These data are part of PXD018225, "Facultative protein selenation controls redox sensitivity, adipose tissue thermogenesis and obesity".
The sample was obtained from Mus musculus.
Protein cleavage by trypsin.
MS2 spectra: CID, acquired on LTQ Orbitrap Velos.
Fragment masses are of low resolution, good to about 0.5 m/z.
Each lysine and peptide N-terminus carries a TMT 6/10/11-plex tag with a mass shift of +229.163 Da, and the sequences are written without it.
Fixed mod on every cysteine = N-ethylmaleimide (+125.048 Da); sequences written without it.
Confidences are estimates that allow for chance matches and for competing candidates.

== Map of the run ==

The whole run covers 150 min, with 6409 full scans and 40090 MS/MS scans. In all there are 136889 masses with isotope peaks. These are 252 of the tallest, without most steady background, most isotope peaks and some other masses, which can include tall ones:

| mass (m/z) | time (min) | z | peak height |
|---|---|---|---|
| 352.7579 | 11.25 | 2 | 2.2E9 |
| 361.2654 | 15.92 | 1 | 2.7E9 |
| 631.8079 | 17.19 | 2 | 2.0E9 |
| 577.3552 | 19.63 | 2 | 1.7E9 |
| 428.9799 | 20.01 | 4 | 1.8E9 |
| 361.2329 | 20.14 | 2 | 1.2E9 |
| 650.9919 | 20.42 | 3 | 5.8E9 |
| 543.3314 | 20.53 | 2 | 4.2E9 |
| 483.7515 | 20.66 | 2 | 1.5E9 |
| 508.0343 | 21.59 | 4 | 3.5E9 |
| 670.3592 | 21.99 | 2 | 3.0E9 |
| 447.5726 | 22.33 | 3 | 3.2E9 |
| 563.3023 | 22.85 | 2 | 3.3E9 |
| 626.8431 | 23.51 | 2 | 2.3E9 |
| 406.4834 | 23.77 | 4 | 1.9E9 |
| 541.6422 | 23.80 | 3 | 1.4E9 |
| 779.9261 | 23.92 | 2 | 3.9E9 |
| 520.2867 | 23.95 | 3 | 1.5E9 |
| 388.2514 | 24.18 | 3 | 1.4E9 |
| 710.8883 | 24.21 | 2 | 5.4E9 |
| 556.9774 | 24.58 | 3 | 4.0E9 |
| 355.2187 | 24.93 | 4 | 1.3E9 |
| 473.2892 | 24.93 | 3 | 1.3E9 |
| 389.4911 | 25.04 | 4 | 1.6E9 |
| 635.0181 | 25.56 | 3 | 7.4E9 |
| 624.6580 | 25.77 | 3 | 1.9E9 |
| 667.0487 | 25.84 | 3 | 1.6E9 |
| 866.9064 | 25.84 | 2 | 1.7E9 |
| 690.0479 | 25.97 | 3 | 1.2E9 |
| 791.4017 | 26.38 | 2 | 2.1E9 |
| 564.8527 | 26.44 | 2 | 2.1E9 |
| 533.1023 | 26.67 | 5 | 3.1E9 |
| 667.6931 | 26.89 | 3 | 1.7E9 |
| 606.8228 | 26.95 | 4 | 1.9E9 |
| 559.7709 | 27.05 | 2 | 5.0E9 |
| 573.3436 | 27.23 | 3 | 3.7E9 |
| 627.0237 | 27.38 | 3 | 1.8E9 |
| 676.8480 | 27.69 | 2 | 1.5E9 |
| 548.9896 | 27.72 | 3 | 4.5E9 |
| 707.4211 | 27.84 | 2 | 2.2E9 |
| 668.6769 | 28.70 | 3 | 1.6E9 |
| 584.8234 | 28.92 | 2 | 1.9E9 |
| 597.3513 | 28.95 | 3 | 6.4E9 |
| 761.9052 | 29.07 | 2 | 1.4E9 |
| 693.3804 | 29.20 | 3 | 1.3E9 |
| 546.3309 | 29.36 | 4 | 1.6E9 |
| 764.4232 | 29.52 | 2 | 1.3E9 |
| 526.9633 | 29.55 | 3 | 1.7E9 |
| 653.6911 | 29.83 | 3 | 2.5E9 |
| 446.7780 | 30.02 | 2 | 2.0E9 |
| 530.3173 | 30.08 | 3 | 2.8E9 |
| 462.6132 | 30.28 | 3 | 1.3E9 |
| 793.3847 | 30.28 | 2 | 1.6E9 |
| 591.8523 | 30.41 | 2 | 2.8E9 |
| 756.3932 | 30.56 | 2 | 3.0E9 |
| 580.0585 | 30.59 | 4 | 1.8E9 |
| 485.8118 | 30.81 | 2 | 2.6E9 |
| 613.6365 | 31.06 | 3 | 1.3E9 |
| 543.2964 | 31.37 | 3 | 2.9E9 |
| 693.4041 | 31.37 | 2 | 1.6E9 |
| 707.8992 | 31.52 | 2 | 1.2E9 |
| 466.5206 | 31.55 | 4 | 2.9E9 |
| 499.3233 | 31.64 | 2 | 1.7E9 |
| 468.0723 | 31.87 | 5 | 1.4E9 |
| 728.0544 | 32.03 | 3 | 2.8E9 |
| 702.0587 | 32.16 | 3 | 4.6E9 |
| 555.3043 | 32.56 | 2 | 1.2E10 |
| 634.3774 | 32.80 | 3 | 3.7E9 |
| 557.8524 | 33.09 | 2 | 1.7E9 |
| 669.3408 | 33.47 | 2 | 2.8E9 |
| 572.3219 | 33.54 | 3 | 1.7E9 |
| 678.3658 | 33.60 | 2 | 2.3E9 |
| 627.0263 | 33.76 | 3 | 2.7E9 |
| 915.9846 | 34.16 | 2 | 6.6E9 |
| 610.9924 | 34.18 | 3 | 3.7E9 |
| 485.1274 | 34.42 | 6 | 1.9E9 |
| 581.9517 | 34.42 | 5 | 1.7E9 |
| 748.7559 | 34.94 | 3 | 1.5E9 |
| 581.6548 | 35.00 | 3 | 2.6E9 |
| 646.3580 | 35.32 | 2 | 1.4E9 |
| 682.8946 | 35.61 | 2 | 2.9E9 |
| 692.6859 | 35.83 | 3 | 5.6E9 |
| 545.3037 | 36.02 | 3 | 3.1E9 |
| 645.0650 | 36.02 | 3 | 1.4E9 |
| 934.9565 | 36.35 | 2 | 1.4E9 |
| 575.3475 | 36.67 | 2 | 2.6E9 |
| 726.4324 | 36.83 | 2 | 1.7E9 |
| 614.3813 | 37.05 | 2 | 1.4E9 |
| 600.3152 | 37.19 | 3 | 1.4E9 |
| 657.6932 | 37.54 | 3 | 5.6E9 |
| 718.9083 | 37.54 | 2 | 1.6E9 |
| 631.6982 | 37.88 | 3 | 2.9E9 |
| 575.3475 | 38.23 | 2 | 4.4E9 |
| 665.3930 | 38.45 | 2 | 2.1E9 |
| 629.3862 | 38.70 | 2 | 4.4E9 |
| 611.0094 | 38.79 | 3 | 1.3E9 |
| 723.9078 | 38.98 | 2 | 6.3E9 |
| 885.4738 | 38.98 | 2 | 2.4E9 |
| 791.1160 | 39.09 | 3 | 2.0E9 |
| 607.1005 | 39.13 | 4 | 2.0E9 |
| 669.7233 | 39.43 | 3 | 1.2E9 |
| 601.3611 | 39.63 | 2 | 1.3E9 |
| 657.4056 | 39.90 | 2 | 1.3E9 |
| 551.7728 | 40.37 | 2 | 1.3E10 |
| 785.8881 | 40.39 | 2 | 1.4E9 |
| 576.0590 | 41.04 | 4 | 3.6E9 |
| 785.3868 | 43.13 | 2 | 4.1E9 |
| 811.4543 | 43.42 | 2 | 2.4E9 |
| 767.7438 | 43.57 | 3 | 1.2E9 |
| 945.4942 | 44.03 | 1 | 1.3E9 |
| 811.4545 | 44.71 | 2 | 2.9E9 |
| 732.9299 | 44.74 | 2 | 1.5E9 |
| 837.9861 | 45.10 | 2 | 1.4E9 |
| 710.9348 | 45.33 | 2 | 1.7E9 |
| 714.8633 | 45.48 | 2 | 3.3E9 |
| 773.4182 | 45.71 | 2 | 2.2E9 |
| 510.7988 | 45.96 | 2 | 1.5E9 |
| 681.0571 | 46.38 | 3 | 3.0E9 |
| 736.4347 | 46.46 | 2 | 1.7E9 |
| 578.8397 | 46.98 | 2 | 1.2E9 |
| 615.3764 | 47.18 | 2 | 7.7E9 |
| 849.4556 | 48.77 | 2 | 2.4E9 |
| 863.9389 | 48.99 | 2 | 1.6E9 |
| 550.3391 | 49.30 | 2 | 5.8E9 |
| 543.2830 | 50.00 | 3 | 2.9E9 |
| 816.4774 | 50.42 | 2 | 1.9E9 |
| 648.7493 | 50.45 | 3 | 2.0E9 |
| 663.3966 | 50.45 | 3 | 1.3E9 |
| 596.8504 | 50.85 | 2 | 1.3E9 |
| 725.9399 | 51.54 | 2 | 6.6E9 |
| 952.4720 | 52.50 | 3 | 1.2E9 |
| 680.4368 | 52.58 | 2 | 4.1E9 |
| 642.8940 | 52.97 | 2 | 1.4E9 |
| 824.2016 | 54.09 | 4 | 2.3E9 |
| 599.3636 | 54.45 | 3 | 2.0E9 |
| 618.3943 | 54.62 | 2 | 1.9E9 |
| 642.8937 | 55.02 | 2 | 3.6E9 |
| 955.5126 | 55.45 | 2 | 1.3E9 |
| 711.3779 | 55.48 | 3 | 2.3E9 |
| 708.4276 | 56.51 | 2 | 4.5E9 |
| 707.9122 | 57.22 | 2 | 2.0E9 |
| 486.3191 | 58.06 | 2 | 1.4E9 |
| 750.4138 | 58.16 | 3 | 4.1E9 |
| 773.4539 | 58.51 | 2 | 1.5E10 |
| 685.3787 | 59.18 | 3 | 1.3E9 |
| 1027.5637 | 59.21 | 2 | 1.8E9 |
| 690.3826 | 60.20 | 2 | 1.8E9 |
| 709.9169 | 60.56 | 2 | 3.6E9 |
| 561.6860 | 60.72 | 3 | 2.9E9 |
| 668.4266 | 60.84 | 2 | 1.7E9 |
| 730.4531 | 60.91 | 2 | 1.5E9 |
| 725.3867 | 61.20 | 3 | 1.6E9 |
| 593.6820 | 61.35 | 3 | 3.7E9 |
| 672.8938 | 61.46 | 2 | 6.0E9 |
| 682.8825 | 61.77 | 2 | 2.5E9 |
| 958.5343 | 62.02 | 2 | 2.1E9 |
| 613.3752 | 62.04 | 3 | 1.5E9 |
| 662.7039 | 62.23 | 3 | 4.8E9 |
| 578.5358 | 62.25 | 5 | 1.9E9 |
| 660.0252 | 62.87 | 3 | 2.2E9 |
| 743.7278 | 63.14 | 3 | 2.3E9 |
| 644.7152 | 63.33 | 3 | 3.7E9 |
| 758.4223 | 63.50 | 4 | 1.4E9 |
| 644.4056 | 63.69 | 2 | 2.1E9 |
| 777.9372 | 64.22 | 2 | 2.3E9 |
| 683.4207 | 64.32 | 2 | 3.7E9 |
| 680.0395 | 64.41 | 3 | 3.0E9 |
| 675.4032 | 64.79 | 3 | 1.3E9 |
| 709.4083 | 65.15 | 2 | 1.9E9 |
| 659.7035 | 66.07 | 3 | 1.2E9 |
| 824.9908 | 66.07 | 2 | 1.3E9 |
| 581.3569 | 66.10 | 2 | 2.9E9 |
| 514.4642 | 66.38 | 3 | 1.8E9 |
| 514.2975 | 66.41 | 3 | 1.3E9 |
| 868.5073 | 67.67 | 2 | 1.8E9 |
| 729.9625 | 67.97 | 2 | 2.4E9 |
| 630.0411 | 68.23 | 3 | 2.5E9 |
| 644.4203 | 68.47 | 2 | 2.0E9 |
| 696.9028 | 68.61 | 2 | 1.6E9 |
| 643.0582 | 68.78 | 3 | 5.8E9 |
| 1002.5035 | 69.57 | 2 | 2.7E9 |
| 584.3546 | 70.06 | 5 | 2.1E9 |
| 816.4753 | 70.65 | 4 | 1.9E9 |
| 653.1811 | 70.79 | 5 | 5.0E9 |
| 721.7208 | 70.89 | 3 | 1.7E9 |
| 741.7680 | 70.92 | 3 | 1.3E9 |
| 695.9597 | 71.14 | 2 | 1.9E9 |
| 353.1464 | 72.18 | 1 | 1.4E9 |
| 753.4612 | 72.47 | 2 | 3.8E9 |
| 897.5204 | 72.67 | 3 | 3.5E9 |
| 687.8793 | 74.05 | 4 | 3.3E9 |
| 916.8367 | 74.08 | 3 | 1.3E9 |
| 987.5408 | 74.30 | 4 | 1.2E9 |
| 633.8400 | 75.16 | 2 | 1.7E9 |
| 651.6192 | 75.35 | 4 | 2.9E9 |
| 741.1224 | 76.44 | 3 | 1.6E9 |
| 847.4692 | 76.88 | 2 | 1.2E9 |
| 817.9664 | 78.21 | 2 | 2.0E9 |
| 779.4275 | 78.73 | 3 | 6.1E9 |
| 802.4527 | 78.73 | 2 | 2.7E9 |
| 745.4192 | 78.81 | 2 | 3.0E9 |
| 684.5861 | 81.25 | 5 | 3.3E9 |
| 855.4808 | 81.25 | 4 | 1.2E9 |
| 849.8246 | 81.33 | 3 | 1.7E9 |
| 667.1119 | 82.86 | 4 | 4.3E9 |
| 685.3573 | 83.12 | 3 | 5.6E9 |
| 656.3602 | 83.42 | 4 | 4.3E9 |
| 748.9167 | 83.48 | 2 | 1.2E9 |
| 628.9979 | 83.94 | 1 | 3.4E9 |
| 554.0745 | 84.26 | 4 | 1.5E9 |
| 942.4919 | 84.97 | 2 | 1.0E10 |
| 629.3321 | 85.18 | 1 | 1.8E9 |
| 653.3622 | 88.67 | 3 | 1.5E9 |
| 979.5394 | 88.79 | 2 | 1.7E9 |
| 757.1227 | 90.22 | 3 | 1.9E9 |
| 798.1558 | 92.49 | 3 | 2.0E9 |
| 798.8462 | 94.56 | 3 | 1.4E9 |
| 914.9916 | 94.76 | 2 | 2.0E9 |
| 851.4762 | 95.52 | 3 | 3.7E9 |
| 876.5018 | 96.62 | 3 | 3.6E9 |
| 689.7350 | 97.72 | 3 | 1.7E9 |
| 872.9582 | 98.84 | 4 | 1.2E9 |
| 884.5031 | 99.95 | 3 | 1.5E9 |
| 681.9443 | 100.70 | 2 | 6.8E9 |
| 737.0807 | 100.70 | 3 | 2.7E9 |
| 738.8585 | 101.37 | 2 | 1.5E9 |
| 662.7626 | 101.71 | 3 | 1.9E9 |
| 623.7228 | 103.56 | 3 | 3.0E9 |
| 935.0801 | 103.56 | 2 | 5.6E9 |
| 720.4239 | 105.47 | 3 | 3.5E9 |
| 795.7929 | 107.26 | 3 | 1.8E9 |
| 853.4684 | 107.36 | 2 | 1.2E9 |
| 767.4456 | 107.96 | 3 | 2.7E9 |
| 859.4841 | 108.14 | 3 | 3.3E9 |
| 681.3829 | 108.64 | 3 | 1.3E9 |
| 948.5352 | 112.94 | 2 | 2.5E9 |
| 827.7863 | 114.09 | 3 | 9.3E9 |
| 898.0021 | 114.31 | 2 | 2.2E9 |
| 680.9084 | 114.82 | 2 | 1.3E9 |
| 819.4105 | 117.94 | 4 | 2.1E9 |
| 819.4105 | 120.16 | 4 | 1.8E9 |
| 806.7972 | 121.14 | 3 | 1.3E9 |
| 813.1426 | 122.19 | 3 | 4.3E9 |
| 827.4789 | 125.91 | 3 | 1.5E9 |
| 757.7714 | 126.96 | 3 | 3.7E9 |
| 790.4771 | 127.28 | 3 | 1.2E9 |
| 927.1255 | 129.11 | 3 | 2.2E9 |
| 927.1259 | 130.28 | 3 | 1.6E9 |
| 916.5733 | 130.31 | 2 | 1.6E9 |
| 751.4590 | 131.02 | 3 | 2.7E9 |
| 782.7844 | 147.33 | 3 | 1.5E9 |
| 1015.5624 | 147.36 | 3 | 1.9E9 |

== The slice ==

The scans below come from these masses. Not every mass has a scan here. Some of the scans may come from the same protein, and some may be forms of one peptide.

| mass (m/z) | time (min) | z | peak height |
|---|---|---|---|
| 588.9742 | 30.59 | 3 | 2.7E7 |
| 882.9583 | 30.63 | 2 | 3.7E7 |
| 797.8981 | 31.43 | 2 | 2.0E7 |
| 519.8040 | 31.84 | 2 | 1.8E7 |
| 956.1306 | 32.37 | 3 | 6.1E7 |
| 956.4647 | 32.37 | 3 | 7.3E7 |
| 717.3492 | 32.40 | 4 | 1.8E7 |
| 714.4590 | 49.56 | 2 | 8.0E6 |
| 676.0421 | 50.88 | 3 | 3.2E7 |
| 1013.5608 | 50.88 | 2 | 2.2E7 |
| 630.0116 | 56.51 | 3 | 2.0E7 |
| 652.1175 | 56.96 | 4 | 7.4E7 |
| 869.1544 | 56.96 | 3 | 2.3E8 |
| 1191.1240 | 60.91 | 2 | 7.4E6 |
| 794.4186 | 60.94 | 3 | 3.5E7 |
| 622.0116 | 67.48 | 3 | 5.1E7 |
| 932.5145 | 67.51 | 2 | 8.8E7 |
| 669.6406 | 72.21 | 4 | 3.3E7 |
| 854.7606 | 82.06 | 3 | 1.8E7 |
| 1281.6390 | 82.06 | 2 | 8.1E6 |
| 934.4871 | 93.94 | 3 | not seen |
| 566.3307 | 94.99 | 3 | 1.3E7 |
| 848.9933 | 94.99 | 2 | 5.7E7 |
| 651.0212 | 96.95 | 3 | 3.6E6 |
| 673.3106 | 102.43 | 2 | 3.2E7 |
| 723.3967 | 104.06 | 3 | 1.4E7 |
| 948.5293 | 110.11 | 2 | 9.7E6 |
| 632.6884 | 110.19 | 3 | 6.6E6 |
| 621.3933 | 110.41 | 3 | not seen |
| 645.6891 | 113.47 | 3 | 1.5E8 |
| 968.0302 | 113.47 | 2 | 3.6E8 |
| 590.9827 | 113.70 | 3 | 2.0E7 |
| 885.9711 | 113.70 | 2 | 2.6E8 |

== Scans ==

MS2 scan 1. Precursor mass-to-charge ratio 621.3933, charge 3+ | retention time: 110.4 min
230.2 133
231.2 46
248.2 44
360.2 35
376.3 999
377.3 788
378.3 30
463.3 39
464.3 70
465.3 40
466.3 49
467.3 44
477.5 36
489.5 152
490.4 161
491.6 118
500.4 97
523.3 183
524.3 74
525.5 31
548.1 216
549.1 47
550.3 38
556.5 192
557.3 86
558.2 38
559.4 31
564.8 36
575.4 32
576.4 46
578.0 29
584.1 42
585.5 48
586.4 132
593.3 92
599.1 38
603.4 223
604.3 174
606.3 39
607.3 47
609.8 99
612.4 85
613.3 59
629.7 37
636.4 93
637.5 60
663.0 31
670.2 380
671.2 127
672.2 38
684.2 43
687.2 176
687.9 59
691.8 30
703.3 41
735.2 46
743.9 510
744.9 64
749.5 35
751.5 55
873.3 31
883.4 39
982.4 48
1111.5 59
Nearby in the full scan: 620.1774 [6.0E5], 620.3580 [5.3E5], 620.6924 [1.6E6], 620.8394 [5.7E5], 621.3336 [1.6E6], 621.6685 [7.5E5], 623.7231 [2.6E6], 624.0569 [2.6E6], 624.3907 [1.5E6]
Proposed peptide: MQRNGISKLK [60%]; something unlisted [40%]
From: Leucine-rich repeats and immunoglobulin-like domains protein 2 (Lrig2, Q52KR2), if the peptide is right
Peaks accounted for: y1 = 376.3, y2 = 489.5, y7 2+ = 609.8, b9 2+ = 743.9, y9 2+ = 751.5

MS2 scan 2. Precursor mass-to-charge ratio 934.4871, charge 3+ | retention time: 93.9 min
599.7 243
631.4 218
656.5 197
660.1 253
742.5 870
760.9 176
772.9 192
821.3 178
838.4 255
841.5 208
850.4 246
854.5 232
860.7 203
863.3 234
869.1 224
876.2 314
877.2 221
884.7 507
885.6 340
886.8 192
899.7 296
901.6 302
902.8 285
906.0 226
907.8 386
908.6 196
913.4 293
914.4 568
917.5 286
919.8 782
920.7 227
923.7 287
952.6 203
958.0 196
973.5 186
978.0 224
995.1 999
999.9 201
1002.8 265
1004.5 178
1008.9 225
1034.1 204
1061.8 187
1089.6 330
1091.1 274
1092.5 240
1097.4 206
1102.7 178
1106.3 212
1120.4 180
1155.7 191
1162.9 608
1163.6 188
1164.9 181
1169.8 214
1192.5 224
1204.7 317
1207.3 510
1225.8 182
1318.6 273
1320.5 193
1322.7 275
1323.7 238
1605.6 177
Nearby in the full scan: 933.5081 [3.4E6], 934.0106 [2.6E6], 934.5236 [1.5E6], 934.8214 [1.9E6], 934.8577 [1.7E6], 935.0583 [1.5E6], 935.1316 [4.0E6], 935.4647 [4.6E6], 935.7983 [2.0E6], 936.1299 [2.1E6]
Proposed peptide: DNYCLQINPASYINPDHLK [90%]
From: E3 ubiquitin-protein ligase Itchy (Itch, Q8C863)
Peaks accounted for: y11 2+ = 742.5, y5 = 838.4, b4 = 850.4, b12 2+ = 869.1, y14 2+ = 919.8, y6 = 952.6, b14-H2O 2+ = 973.5, y16 2+ = 1091.1, b7 or b18-H2O 2+ = 1204.7, b8 = 1318.6

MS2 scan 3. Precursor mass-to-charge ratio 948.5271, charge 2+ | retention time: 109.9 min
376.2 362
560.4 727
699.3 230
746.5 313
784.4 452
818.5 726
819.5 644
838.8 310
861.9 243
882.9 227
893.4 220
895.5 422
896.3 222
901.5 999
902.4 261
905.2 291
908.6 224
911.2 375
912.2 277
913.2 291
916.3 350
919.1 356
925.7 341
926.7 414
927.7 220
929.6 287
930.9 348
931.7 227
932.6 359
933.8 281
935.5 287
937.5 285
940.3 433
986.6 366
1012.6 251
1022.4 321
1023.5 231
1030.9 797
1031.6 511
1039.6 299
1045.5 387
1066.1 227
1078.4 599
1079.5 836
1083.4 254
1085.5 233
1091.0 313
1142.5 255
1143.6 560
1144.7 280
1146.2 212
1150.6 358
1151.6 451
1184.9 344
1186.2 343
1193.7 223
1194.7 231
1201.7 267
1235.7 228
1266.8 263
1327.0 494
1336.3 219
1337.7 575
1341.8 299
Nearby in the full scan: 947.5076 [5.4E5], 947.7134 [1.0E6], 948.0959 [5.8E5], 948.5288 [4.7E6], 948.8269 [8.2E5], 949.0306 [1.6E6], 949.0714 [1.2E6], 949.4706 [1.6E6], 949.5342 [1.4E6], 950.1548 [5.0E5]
Proposed peptide: INVFDFGQWPSK [99%]
From: NFX1-type zinc finger-containing protein 1 (Znfx1, Q8R151)
Peaks accounted for: y1 = 376.2, y3 = 560.4, y4 = 746.5, b5 = 818.5, a6 = 937.5, b7 = 1022.4, b7 iso1 = 1023.5, y7 = 1078.4, b8 = 1150.6, y8 = 1193.7

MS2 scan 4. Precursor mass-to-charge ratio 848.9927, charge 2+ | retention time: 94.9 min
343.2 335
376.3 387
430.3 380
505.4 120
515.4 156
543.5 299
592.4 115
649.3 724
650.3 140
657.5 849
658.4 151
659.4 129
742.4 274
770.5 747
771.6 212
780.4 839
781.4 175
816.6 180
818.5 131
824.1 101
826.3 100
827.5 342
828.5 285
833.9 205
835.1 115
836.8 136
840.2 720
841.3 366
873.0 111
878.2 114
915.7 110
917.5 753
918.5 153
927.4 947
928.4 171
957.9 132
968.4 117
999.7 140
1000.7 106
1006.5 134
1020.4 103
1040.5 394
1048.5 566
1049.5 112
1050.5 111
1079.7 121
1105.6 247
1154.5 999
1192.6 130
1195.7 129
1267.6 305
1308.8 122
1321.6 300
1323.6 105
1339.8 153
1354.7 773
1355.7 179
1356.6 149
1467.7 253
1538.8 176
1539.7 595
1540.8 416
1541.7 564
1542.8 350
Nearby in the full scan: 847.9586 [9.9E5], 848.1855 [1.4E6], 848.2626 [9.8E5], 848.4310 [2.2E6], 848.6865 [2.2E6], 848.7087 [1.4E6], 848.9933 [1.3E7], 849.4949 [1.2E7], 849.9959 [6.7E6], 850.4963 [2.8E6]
Proposed peptide: LSINLFMGSEK [99%]
From: VPS35 endosomal protein-sorting factor-like (Vps35l, Q8BWQ6)
Peaks accounted for: b1 = 343.2, y1 = 376.3, b2 = 430.3, y2 = 505.4, a3 = 515.4, b3 = 543.5, y3 = 592.4, y4 = 649.3, y4 iso1 = 650.3, b4 = 657.5, b4 iso1 = 658.4, a5 = 742.4, b5 = 770.5, b5 iso1 = 771.6, y5 = 780.4, y5 iso1 = 781.4, p-H2O 2+ = 840.2, b6 = 917.5, b6 iso1 = 918.5, y6 = 927.4, y6 iso1 = 928.4, y7 = 1040.5, b7 = 1048.5, b7 iso1 = 1049.5, b8 = 1105.6, y8 = 1154.5, b9 = 1192.6, y9 = 1267.6, b10 = 1321.6, y10 = 1354.7, y10 iso1 = 1355.7

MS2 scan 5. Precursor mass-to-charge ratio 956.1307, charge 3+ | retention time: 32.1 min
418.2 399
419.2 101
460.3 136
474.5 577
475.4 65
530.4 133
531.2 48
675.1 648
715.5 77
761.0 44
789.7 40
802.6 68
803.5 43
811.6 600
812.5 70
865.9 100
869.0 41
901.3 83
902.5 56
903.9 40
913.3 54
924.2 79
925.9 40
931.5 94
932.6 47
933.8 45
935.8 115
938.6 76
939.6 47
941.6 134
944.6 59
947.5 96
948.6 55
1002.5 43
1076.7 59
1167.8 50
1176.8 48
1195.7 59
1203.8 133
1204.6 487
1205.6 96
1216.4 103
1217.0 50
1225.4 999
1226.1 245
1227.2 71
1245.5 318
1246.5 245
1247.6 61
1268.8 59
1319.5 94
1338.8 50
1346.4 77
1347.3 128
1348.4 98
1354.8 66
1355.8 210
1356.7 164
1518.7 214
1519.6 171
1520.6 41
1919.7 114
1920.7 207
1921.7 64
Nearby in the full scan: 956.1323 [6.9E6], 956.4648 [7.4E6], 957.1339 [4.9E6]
Proposed peptide: TEPSAWTQDTGDTNAN(deam)GKDWGR [90%]; TEPSAWTQDTGDTN(deam)ANGKDWGR [5%]
From: Protein LYRIC (Mtdh, Q80WJ7)
Fragments explained for the leading candidate: y3 = 418.2, y3 iso1 = 419.2, b2 = 460.3, y6 2+ = 474.5, y10 2+ = 675.1, b5 = 715.5, y12 2+ = 761.0, y13 2+ = 811.6, y14 2+ = 869.0, b6 = 901.3, b6 iso1 = 902.5, y6 = 947.5, y6 iso1 = 948.6, b7 = 1002.5, y17 2+ = 1076.7, b18 2+ = 1167.8, y20 2+ = 1203.8, b19 2+ = 1225.4, b9 = 1245.5, b9 iso1 = 1246.5, y21 2+ = 1268.8, b12 = 1518.7, b12 iso1 = 1519.6, b16 = 1919.7

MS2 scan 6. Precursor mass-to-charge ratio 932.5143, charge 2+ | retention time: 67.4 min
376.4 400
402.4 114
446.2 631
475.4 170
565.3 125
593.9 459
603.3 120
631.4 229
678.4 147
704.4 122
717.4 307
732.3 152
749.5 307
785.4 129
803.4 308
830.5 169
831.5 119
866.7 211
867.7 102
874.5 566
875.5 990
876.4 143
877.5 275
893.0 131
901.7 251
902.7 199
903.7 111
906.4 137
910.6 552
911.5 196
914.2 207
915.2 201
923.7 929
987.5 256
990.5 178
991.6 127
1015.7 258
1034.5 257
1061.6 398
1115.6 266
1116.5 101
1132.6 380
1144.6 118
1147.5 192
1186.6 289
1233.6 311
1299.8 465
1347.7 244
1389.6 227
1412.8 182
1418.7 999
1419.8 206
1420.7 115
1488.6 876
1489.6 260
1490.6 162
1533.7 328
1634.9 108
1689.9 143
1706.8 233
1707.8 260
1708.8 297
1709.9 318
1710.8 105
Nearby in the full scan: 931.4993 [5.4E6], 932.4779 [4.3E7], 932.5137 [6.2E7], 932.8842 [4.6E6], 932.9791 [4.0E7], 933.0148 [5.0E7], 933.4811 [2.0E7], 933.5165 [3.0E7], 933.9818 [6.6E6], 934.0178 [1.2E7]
Proposed peptide: TDANTAALQAILYNR [99%]
From: NADH-ubiquinone oxidoreductase chain 5 (Mtnd5, P03921)
Peaks accounted for: b2 = 446.2, y4 = 565.3, a4 = 603.3, b4 = 631.4, y5 = 678.4, a5 = 704.4, b5 = 732.3, y6 = 749.5, b6-H2O = 785.4, b6 = 803.4, b7 = 874.5, y7 = 877.5, p-H2O 2+ = 923.7, b8 = 987.5, y8 = 990.5, y8 iso1 = 991.6, y9 = 1061.6, b9 = 1115.6, b9 iso1 = 1116.5, y10 = 1132.6, b10 = 1186.6, y11 = 1233.6, b11 = 1299.8, y12 = 1347.7, b12 = 1412.8, y13 = 1418.7, y13 iso1 = 1419.8, y14 = 1533.7, b14 = 1689.9

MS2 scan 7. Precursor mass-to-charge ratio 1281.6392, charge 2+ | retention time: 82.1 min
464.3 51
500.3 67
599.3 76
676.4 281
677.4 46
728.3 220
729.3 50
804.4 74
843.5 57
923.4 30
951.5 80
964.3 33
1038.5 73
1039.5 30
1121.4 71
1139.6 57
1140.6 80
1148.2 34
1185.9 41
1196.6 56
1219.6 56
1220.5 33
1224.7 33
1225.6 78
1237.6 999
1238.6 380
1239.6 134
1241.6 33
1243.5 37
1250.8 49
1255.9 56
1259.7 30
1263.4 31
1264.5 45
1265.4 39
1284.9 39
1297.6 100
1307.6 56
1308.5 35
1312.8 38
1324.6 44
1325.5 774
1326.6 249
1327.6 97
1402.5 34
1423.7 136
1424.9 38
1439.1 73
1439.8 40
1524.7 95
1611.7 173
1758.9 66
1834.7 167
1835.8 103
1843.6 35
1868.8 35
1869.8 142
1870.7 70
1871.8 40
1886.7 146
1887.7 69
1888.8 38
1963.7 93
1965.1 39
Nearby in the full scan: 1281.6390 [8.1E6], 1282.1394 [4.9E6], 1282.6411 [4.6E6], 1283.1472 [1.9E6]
Proposed peptide: SFPDQFSTGEPPSLDEVPEVR [99%]
From: Carboxypeptidase D (Cpd, O89001)
Peaks accounted for: b2 = 464.3, y4 = 500.3, y5 = 599.3, b4 = 676.4, b4 iso1 = 677.4, y6 = 728.3, y6 iso1 = 729.3, b5 = 804.4, y7 = 843.5, a6 = 923.4, b6 = 951.5, b7 = 1038.5, b7 iso1 = 1039.5, b8-H2O = 1121.4, b8 = 1139.6, y10 = 1140.6, b9 = 1196.6, y11-H2O = 1219.6, y11 = 1237.6, y11 iso1 = 1238.6, a10 = 1297.6, b10-H2O = 1307.6, b10 = 1325.5, b10 iso1 = 1326.6, y13 = 1423.7, y13 iso1 = 1424.9, y14 = 1524.7, y15 = 1611.7, y16 = 1758.9, b15 = 1834.7, b15 iso1 = 1835.8, y17-H2O = 1868.8, y17-NH3 = 1869.8, y17-NH3 iso1 = 1870.7, y17 = 1886.7, y17 iso1 = 1887.7, b16 = 1963.7

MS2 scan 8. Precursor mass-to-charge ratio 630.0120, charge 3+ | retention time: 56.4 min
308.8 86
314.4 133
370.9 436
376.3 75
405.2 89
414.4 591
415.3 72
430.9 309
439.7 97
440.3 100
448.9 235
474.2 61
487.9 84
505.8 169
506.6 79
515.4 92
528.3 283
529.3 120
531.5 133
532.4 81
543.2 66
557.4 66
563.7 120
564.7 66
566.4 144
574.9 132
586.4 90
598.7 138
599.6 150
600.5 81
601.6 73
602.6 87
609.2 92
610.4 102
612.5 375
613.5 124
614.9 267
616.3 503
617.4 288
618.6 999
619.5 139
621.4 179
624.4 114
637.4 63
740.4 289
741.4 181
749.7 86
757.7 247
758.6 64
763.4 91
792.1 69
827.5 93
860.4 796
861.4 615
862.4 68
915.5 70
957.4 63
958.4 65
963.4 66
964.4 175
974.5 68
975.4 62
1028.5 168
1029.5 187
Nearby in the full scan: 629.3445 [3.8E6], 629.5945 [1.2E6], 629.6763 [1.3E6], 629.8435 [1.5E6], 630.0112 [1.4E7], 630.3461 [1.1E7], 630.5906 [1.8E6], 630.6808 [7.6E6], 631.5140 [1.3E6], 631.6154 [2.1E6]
Proposed peptide: GQLVLSSNPFPGASER [99%]
From: m7GpppN-mRNA hydrolase NUDT17 (Nudt17, Q9CWD3)
Peaks accounted for: y6 2+ = 308.8, b5 2+ = 370.9, b6 2+ = 414.4, y8 2+ = 430.9, y9 2+ = 487.9, b8-H2O 2+ = 505.8, b3 = 528.3, b3 iso1 = 529.3, y10 2+ = 531.5, y11 2+ = 574.9, y6 = 616.3, b5 = 740.4, b5 iso1 = 741.4, b13 2+ = 749.7, y7 = 763.4, b6 = 827.5, y8 = 860.4, y9-NH3 = 957.4, y9 = 974.5, b8 = 1028.5

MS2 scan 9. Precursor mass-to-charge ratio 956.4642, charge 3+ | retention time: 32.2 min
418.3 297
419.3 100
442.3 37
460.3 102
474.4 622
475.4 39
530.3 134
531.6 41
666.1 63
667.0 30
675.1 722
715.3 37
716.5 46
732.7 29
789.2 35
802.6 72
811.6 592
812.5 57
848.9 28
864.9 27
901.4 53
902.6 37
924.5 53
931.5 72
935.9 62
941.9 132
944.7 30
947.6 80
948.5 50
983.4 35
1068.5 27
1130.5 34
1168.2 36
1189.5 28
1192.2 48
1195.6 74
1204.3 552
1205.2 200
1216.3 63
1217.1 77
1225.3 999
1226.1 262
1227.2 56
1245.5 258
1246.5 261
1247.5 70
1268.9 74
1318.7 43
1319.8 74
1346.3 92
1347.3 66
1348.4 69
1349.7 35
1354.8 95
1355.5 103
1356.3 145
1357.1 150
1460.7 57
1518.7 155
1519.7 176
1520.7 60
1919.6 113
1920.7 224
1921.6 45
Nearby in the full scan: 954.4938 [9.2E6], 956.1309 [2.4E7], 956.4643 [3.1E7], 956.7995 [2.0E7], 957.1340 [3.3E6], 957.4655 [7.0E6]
Proposed peptide: TEPSAWTQDTGDTNAN(deam)GKDWGR selected as M+1 [90%]
From: Protein LYRIC (Mtdh, Q80WJ7)
Peaks accounted for: y3 = 418.3, y3 iso1 = 419.3, b2-H2O = 442.3, b2 = 460.3, y6 2+ = 474.4, y10 2+ = 675.1, b5 = 715.3, y11 2+ = 732.7, y13 2+ = 811.6, b6 = 901.4, b6 iso1 = 902.6, y6 = 947.6, y6 iso1 = 948.5, y16 2+ = 983.4, b8 = 1130.5, y20 2+ = 1204.3, b19 2+ = 1225.3, b9 = 1245.5, y21 2+ = 1268.9, b12 = 1518.7, b12 iso1 = 1519.7, b16 = 1919.6

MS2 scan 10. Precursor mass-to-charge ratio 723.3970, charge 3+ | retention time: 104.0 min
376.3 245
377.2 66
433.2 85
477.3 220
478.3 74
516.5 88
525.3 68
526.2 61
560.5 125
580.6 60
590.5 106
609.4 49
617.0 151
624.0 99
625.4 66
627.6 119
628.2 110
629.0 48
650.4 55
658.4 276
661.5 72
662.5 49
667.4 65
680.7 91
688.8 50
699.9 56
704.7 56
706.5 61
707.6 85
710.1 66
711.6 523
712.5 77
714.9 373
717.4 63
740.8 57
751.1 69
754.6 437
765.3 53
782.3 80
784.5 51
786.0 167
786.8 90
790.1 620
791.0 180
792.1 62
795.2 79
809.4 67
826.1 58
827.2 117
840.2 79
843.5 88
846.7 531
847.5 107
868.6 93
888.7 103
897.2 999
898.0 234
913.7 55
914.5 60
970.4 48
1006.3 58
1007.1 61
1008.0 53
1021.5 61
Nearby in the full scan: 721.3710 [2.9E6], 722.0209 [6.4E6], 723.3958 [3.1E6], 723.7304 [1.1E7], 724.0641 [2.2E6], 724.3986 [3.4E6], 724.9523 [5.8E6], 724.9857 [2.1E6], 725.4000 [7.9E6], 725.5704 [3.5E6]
Proposed peptide: LDDSQMEALQFALTK [99%]
From: NFX1-type zinc finger-containing protein 1 (Znfx1, Q8R151)
Peaks accounted for: y1 = 376.3, y1 iso1 = 377.2, y2 = 477.3, y2 iso1 = 478.3, b8 2+ = 560.5, y3 = 590.5, y9 2+ = 625.4, y4 = 661.5, b11 2+ = 754.6, b12 2+ = 790.1, b13 2+ = 846.7, b14 2+ = 897.2, y14 2+ = 913.7

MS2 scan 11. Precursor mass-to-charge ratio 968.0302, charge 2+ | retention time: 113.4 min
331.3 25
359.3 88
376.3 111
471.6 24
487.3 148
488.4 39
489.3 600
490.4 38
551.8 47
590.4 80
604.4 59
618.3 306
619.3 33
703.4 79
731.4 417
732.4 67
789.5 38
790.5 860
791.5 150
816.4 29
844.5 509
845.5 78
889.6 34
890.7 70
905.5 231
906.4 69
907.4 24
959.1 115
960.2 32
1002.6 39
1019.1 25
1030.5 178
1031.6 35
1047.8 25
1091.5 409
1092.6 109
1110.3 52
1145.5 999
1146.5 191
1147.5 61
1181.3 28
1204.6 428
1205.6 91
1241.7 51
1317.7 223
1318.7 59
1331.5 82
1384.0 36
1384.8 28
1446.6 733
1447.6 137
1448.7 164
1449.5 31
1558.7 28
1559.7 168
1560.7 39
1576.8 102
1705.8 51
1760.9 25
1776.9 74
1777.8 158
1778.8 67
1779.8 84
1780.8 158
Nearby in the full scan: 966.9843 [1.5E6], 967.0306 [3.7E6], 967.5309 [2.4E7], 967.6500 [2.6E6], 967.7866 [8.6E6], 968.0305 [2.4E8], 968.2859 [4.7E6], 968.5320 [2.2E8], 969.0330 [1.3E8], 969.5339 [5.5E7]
Proposed peptide: EQMILWDWDLK [99%]
From: cGMP-inhibited 3',5'-cyclic phosphodiesterase 3B (Pde3b, Q61409)
Peaks accounted for: a1 = 331.3, b1 or y1-NH3 = 359.3, y1 = 376.3, b2 = 487.3, b2 iso1 = 488.4, y2 = 489.3, y2 iso1 = 490.4, a3 = 590.4, y3 = 604.4, b3 = 618.3, b3 iso1 = 619.3, a4 = 703.4, b4 = 731.4, b4 iso1 = 732.4, y4 = 790.5, y4 iso1 = 791.5, a5 = 816.4, b5 = 844.5, b5 iso1 = 845.5, y5 = 905.5, y5 iso1 = 906.4, p-H2O 2+ = 959.1, a6 = 1002.6, b6 = 1030.5, b6 iso1 = 1031.6, y6 = 1091.5, y6 iso1 = 1092.6, b7 = 1145.5, b7 iso1 = 1146.5, y7 = 1204.6, y7 iso1 = 1205.6, y8 = 1317.7, y8 iso1 = 1318.7, b8 = 1331.5, b9 = 1446.6, b9 iso1 = 1447.6, y9 = 1448.7, y9 iso1 = 1449.5, b10 = 1559.7, b10 iso1 = 1560.7, y10 = 1576.8

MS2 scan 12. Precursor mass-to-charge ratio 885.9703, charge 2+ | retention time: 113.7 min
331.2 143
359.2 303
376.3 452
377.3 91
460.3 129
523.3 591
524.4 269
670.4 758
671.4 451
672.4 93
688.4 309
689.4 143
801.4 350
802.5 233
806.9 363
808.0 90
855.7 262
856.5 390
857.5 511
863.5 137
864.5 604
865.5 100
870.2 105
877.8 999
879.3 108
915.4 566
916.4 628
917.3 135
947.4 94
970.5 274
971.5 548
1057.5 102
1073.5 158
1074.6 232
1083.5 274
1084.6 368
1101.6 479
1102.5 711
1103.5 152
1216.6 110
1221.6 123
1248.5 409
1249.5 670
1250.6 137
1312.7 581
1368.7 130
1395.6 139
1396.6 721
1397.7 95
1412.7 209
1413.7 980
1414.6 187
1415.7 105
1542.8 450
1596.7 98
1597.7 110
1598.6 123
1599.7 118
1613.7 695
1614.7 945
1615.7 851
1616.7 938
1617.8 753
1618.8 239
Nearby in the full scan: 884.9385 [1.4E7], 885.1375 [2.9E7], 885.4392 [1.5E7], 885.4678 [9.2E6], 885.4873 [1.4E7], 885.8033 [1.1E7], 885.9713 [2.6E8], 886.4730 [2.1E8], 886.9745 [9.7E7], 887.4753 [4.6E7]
Proposed peptide: ETCLNWFFK [99%]
From: VPS35 endosomal protein-sorting factor-like (Vps35l, Q8BWQ6)
Peaks accounted for: a1 = 331.2, b1 = 359.2, y1 = 376.3, y1 iso1 = 377.3, b2 = 460.3, y2 = 523.3, y2 iso1 = 524.4, y3 = 670.4, b3 = 688.4, b3 iso1 = 689.4, b4 = 801.4, b4 iso1 = 802.5, y4 = 856.5, b5 = 915.4, y5 = 970.5, a6 = 1073.5, y6 or b6-H2O = 1083.5, b6 = 1101.6, b7 = 1248.5, b8 = 1395.6, y8 = 1412.7

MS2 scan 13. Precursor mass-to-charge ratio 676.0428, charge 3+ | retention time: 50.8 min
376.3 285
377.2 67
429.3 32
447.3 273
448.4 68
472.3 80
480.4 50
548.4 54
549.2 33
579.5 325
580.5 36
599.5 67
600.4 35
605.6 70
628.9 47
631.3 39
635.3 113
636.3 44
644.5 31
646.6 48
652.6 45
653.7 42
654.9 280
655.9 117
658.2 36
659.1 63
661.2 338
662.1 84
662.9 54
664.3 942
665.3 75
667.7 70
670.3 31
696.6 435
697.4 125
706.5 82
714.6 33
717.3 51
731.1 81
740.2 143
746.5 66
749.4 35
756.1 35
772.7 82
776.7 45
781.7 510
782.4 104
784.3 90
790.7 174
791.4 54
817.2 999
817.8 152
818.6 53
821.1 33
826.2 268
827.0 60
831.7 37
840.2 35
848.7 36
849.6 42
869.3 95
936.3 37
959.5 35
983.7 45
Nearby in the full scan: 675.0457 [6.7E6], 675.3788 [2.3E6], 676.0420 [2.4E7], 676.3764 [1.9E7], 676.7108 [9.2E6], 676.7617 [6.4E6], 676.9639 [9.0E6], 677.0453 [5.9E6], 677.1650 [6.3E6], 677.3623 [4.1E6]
Proposed peptide: MVGDVVGAQAYASTAK [90%]
From: Interferon-induced transmembrane protein 2 (Ifitm2, Q99J93)
Peaks accounted for: y1 = 376.3, y1 iso1 = 377.2, y2 = 447.3, y2 iso1 = 448.4, y3 = 548.4, b10 2+ = 579.5, y4 = 635.3, y4 iso1 = 636.3, b11 2+ = 661.2, b12 2+ = 696.6, y5 = 706.5, b13-H2O 2+ or b5 = 731.1, b13 2+ = 740.2, b14-H2O 2+ = 781.7, y14 2+ = 784.3, b14 2+ = 790.7, b15-H2O 2+ = 817.2, b15 2+ = 826.2, y6 = 869.3

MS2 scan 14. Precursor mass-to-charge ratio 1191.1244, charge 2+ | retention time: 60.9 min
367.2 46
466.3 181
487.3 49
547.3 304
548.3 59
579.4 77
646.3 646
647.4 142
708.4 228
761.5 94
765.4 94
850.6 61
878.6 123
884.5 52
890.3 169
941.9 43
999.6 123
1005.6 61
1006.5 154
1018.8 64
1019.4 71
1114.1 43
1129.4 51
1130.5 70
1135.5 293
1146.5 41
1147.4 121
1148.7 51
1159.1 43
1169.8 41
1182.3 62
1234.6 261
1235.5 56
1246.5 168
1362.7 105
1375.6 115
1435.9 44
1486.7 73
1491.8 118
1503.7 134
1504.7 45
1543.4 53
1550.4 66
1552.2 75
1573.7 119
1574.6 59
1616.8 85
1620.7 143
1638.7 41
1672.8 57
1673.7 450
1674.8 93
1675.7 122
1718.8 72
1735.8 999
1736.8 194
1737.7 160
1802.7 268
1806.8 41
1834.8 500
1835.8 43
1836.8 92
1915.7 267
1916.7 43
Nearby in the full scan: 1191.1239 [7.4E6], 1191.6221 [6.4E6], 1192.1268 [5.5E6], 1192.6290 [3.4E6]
Proposed peptide: HVLEGLQEVQEEDVPFQR [99%]
From: NFX1-type zinc finger-containing protein 1 (Znfx1, Q8R151)
Peaks accounted for: b1 = 367.2, b2 = 466.3, y4 = 547.3, y4 iso1 = 548.3, b3 = 579.4, y5 = 646.3, y5 iso1 = 647.4, b4 = 708.4, b5 = 765.4, a6 = 850.6, b6 = 878.6, y7 = 890.3, b7 = 1006.5, y8 = 1019.4, y9-H2O = 1129.4, y9-NH3 = 1130.5, b8 = 1135.5, y9 = 1147.4, b9 = 1234.6, b9 iso1 = 1235.5, y10 = 1246.5, b10 = 1362.7, y11 = 1375.6, y12-NH3 = 1486.7, b11 = 1491.8, y12 = 1503.7, y12 iso1 = 1504.7, y13 = 1616.8, b12 = 1620.7, y14 = 1673.7, y14 iso1 = 1674.8, b13-NH3 = 1718.8, b13 = 1735.8, b13 iso1 = 1736.8, y15 = 1802.7, a14 = 1806.8, b14 = 1834.8, b14 iso1 = 1835.8, y16 = 1915.7, y16 iso1 = 1916.7

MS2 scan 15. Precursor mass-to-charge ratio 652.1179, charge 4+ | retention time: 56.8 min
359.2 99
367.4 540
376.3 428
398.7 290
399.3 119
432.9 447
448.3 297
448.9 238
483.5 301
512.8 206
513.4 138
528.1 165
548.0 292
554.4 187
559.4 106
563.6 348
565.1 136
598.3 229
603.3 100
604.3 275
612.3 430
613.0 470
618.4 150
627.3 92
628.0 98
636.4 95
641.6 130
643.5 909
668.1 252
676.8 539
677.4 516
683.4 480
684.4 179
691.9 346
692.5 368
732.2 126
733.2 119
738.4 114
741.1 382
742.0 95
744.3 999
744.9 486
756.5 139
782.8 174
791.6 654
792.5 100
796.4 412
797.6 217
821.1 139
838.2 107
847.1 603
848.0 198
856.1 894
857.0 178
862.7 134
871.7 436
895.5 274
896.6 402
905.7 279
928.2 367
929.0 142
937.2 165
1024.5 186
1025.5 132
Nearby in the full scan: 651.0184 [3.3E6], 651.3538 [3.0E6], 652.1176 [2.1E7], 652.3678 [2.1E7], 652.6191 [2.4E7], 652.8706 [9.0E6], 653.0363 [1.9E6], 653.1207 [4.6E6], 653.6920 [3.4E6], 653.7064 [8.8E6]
Proposed peptide: EPLNIVETQEEETMKK [99%]
From: cGMP-inhibited 3',5'-cyclic phosphodiesterase 3B (Pde3b, Q61409)
Peaks accounted for: b1 = 359.2, y2 2+ = 367.4, y1 = 376.3, y3 2+ = 432.9, y4 2+ = 483.5, y5 2+ = 548.0, b8-H2O 2+ = 554.4, b8 2+ = 563.6, y11 3+ = 604.3, b9 2+ = 627.3, b4 = 683.4, b4 iso1 = 684.4, b10 2+ = 691.9, y8 2+ = 741.1, b11 2+ = 756.5, y9 2+ = 791.6, b5 = 796.4, b5 iso1 = 797.6, b12 2+ = 821.1, y10 2+ = 856.1, b13 2+ = 871.7, b6 = 895.5, y11 2+ = 905.7, b14-H2O 2+ = 928.2, b14 2+ = 937.2, b7 = 1024.5, b7 iso1 = 1025.5

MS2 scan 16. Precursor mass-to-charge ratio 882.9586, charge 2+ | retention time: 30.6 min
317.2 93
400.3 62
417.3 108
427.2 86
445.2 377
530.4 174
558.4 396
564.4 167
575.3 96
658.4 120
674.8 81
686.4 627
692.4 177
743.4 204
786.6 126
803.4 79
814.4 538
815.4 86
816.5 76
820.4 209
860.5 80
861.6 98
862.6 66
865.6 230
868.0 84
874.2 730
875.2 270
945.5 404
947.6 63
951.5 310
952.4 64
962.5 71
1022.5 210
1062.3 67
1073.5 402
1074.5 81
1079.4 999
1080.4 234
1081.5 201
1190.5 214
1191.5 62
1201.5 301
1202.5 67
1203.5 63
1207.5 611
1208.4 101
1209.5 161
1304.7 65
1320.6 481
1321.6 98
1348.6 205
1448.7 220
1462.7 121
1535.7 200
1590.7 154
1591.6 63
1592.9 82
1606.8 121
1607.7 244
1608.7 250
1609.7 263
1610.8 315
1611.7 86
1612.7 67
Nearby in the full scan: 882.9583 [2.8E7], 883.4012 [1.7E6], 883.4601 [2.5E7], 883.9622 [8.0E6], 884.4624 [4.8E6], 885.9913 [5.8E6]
Proposed peptide: SQLQGAMQQFNQR [99%]
From: E3 ubiquitin-protein ligase Itchy (Itch, Q8C863)
Peaks accounted for: b1 = 317.2, y3-NH3 = 400.3, a2 or y3 = 417.3, b2-H2O = 427.2, b2 = 445.2, a3 = 530.4, b3 = 558.4, y4 = 564.4, a4 = 658.4, b4 = 686.4, y5 = 692.4, b5 = 743.4, y6-NH3 = 803.4, b6 = 814.4, b6 iso1 = 815.4, y6 = 820.4, p-H2O 2+ = 874.2, b7 = 945.5, y7 = 951.5, y7 iso1 = 952.4, y8 = 1022.5, y9-NH3 = 1062.3, b8 = 1073.5, b8 iso1 = 1074.5, y9 = 1079.4, y9 iso1 = 1080.4, y10-NH3 = 1190.5, y10-NH3 iso1 = 1191.5, b9 = 1201.5, b9 iso1 = 1202.5, y10 = 1207.5, y10 iso1 = 1208.4, y11 = 1320.6, y11 iso1 = 1321.6, b10 = 1348.6, y12 = 1448.7, b11 = 1462.7, b12 = 1590.7, b12 iso1 = 1591.6

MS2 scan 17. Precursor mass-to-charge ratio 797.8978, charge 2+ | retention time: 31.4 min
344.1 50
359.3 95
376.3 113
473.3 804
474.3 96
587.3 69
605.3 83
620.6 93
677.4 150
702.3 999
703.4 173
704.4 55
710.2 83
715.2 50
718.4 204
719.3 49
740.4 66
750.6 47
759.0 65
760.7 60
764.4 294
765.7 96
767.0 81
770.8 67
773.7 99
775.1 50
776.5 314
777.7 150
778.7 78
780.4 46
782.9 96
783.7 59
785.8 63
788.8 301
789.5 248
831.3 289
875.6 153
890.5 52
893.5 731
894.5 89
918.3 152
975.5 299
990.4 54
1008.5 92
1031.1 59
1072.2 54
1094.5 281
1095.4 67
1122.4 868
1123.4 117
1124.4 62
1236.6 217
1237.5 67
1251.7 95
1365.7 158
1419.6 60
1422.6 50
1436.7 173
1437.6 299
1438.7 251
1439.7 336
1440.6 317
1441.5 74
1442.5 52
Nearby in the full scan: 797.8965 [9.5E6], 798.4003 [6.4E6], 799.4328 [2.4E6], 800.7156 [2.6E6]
Proposed peptide: ECDESGFPK [99%]
From: VPS35 endosomal protein-sorting factor-like (Vps35l, Q8BWQ6)
Peaks accounted for: b1 or y1-NH3 = 359.3, y1 = 376.3, y2 = 473.3, y2 iso1 = 474.3, b2 = 587.3, y3 = 620.6, y4 = 677.4, b3 = 702.3, b3 iso1 = 703.4, y5 = 764.4, p-H2O 2+ = 788.8, b4 = 831.3, y6 = 893.5, y6 iso1 = 894.5, b5 = 918.3, b6 = 975.5, y7-H2O = 990.4, y7 = 1008.5, a7 = 1094.5, b7 = 1122.4, b7 iso1 = 1123.4, y8 = 1236.6, y8 iso1 = 1237.5

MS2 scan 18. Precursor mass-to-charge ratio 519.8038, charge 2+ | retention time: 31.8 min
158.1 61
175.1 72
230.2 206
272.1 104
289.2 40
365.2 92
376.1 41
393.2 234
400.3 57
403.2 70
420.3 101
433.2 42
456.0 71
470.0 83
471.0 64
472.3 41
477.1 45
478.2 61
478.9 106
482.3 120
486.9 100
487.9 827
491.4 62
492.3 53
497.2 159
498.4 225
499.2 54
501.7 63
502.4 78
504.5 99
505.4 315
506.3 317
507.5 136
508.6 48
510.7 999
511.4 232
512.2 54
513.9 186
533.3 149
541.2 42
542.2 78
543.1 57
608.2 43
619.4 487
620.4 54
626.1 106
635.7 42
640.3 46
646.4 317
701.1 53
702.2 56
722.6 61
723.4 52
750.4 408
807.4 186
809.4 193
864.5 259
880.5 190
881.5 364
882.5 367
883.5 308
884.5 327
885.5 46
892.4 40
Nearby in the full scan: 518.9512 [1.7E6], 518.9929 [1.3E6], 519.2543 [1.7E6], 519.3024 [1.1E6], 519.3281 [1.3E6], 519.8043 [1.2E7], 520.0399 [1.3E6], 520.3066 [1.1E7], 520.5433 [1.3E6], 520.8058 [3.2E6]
Proposed peptide: YLLMGGR [99%]
From: NFX1-type zinc finger-containing protein 1 (Znfx1, Q8R151)
Peaks accounted for: y1-NH3 = 158.1, y1 = 175.1, y3-NH3 = 272.1, y3 = 289.2, a1 = 365.2, b1 = 393.2, y4-NH3 = 403.2, y4 = 420.3, a2 = 478.2, b2 = 506.3, b2 iso1 = 507.5, p-H2O 2+ = 510.7, y5 = 533.3, b3 = 619.4, b3 iso1 = 620.4, y6 = 646.4, b4 = 750.4, b5 = 807.4, b6 = 864.5

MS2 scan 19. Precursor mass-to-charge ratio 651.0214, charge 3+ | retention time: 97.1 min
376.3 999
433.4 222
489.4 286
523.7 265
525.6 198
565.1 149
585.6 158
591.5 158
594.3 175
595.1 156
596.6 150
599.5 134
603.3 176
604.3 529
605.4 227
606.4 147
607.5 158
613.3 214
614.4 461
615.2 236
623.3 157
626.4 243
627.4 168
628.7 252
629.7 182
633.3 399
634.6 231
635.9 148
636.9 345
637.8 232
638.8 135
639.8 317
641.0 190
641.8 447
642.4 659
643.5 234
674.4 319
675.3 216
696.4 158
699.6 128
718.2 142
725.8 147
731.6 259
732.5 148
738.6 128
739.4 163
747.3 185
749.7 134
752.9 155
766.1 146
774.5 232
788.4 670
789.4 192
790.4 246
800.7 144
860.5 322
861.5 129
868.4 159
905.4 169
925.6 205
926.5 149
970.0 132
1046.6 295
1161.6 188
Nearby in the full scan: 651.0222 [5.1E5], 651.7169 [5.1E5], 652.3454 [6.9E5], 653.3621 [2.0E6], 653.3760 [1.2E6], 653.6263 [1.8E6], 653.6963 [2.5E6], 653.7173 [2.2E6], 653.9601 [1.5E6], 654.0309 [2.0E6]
Relative to scan 11, the neutral mass is about 16.00 Da heavier. The peaks in common include scan 11's y1, y2, y3 and y4. Moved by the same mass: that scan's b5 to 860.5, b6 to 1046.6, b7 to 1161.6.
Proposed peptide: EQM(ox)ILWDWDLK [99%]
From: cGMP-inhibited 3',5'-cyclic phosphodiesterase 3B (Pde3b, Q61409)
Peaks accounted for: y1 = 376.3, y2 = 489.4, b6 2+ = 523.7, y3 = 604.3, y3 iso1 = 605.4, b8 2+ = 674.4, b10 2+ = 788.4, y4 = 790.4, b5 = 860.5, b5 iso1 = 861.5, b6 = 1046.6, b7 = 1161.6

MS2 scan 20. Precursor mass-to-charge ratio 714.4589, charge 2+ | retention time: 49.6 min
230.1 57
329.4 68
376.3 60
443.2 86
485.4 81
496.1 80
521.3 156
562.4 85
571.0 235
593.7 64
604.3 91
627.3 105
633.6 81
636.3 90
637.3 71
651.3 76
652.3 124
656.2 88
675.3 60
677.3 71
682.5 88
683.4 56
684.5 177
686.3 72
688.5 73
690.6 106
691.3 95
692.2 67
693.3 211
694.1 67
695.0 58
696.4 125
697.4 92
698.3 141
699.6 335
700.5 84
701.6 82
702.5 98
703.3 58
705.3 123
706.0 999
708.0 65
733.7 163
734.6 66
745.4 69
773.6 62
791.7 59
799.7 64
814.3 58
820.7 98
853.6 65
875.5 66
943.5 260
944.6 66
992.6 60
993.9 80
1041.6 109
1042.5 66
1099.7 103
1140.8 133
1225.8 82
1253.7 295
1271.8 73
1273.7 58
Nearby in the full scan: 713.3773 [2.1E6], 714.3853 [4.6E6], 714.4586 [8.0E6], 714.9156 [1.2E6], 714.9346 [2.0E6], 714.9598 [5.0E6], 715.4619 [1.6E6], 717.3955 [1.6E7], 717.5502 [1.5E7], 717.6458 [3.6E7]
Proposed peptide: VRPFAVAAVLR [95%]
From: Phenylalanine--tRNA ligase beta subunit (Farsb, Q9WUA2)
Peaks accounted for: b1 = 329.4, b2 = 485.4, b8 2+ = 521.3, b9 2+ = 571.0, y7 = 699.6, y7 iso1 = 700.5, p-H2O 2+ = 705.3, y9 = 943.5, y9 iso1 = 944.6, b8 = 1041.6, b8 iso1 = 1042.5, y10 = 1099.7, b9 = 1140.8, b10 = 1253.7

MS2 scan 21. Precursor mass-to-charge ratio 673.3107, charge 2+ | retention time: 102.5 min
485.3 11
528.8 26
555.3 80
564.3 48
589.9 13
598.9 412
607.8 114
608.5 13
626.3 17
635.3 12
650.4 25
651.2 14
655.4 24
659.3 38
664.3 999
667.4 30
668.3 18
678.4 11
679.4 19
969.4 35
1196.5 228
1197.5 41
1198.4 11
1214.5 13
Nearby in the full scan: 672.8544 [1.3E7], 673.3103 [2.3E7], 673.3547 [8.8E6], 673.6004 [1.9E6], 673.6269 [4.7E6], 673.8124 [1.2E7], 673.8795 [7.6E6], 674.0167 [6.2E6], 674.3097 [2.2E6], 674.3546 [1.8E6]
Proposed peptide: M(ox)QYDWSDR [90%]
From: Periplakin (Ppl, Q9R269)
Peaks accounted for: b3-H2O = 650.4, p-H2O 2+ = 664.3

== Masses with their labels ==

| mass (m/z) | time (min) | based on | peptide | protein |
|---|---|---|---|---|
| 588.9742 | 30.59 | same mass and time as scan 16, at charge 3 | SQLQGAMQQFNQR | Itch |
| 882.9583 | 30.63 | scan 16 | SQLQGAMQQFNQR | Itch |
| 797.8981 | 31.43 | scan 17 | ECDESGFPK | Vps35l |
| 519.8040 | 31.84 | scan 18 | YLLMGGR | Znfx1 |
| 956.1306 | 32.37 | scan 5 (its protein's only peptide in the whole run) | TEPSAWTQDTGDTNAN(deam)GKDWGR (site uncertain) | Mtdh (rests on one peptide) |
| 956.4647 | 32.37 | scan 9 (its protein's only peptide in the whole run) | TEPSAWTQDTGDTNAN(deam)GKDWGR selected as M+1 | Mtdh (rests on one peptide) |
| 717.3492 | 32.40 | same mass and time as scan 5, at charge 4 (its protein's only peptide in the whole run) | TEPSAWTQDTGDTNAN(deam)GKDWGR (site uncertain) | Mtdh (rests on one peptide) |
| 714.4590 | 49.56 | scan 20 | VRPFAVAAVLR | Farsb |
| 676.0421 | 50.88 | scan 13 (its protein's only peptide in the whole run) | MVGDVVGAQAYASTAK | Ifitm2 (rests on one peptide) |
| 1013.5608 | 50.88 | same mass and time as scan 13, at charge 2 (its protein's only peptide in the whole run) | MVGDVVGAQAYASTAK | Ifitm2 (rests on one peptide) |
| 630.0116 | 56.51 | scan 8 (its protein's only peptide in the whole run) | GQLVLSSNPFPGASER | Nudt17 (rests on one peptide) |
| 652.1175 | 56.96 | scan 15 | EPLNIVETQEEETMKK | Pde3b |
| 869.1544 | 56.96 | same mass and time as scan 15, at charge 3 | EPLNIVETQEEETMKK | Pde3b |
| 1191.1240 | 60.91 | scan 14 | HVLEGLQEVQEEDVPFQR | Znfx1 |
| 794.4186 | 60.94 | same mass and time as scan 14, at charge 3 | HVLEGLQEVQEEDVPFQR | Znfx1 |
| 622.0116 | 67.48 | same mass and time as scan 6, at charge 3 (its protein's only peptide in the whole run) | TDANTAALQAILYNR | Mtnd5 (rests on one peptide) |
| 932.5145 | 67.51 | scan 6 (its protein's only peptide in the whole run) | TDANTAALQAILYNR | Mtnd5 (rests on one peptide) |
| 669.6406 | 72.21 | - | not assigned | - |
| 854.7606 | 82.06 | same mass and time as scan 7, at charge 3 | SFPDQFSTGEPPSLDEVPEVR | Cpd |
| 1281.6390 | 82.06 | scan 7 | SFPDQFSTGEPPSLDEVPEVR | Cpd |
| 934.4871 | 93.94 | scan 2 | DNYCLQINPASYINPDHLK | Itch |
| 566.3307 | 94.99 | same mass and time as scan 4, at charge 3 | LSINLFMGSEK | Vps35l |
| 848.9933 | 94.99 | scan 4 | LSINLFMGSEK | Vps35l |
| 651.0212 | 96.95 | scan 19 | EQM(ox)ILWDWDLK | Pde3b |
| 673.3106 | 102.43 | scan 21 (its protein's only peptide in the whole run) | M(ox)QYDWSDR | Ppl (rests on one peptide) |
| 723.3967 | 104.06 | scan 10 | LDDSQMEALQFALTK | Znfx1 |
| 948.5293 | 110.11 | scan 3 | INVFDFGQWPSK | Znfx1 |
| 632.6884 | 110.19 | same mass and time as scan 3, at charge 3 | INVFDFGQWPSK | Znfx1 |
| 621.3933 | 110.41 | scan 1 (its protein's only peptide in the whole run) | MQRNGISKLK (uncertain) | Lrig2, if the peptide is right (rests on one peptide) |
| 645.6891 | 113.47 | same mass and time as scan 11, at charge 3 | EQMILWDWDLK | Pde3b |
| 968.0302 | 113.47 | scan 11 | EQMILWDWDLK | Pde3b |
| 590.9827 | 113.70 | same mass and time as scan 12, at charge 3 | ETCLNWFFK | Vps35l |
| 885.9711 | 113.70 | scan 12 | ETCLNWFFK | Vps35l |

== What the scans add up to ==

- Scans 2 and 16: 2 peptides of E3 ubiquitin-protein ligase Itchy (Itch, Q8C863). These scans cover residues 366-378 and 579-597 of its 864 residues.
- Scans 3, 10, 14 and 18: 4 peptides of NFX1-type zinc finger-containing protein 1 (Znfx1, Q8R151). These scans cover residues 510-527, 541-547, 575-586 and 591-605 of its 1909 residues.
- Scans 4, 12 and 17: 3 peptides of VPS35 endosomal protein-sorting factor-like (Vps35l, Q8BWQ6). These scans cover residues 134-144, 275-283 and 453-461 of its 963 residues.
- Scans 11, 15 and 19: 2 peptides of cGMP-inhibited 3',5'-cyclic phosphodiesterase 3B (Pde3b, Q61409). These scans cover residues 303-313 and 592-607 of its 1100 residues.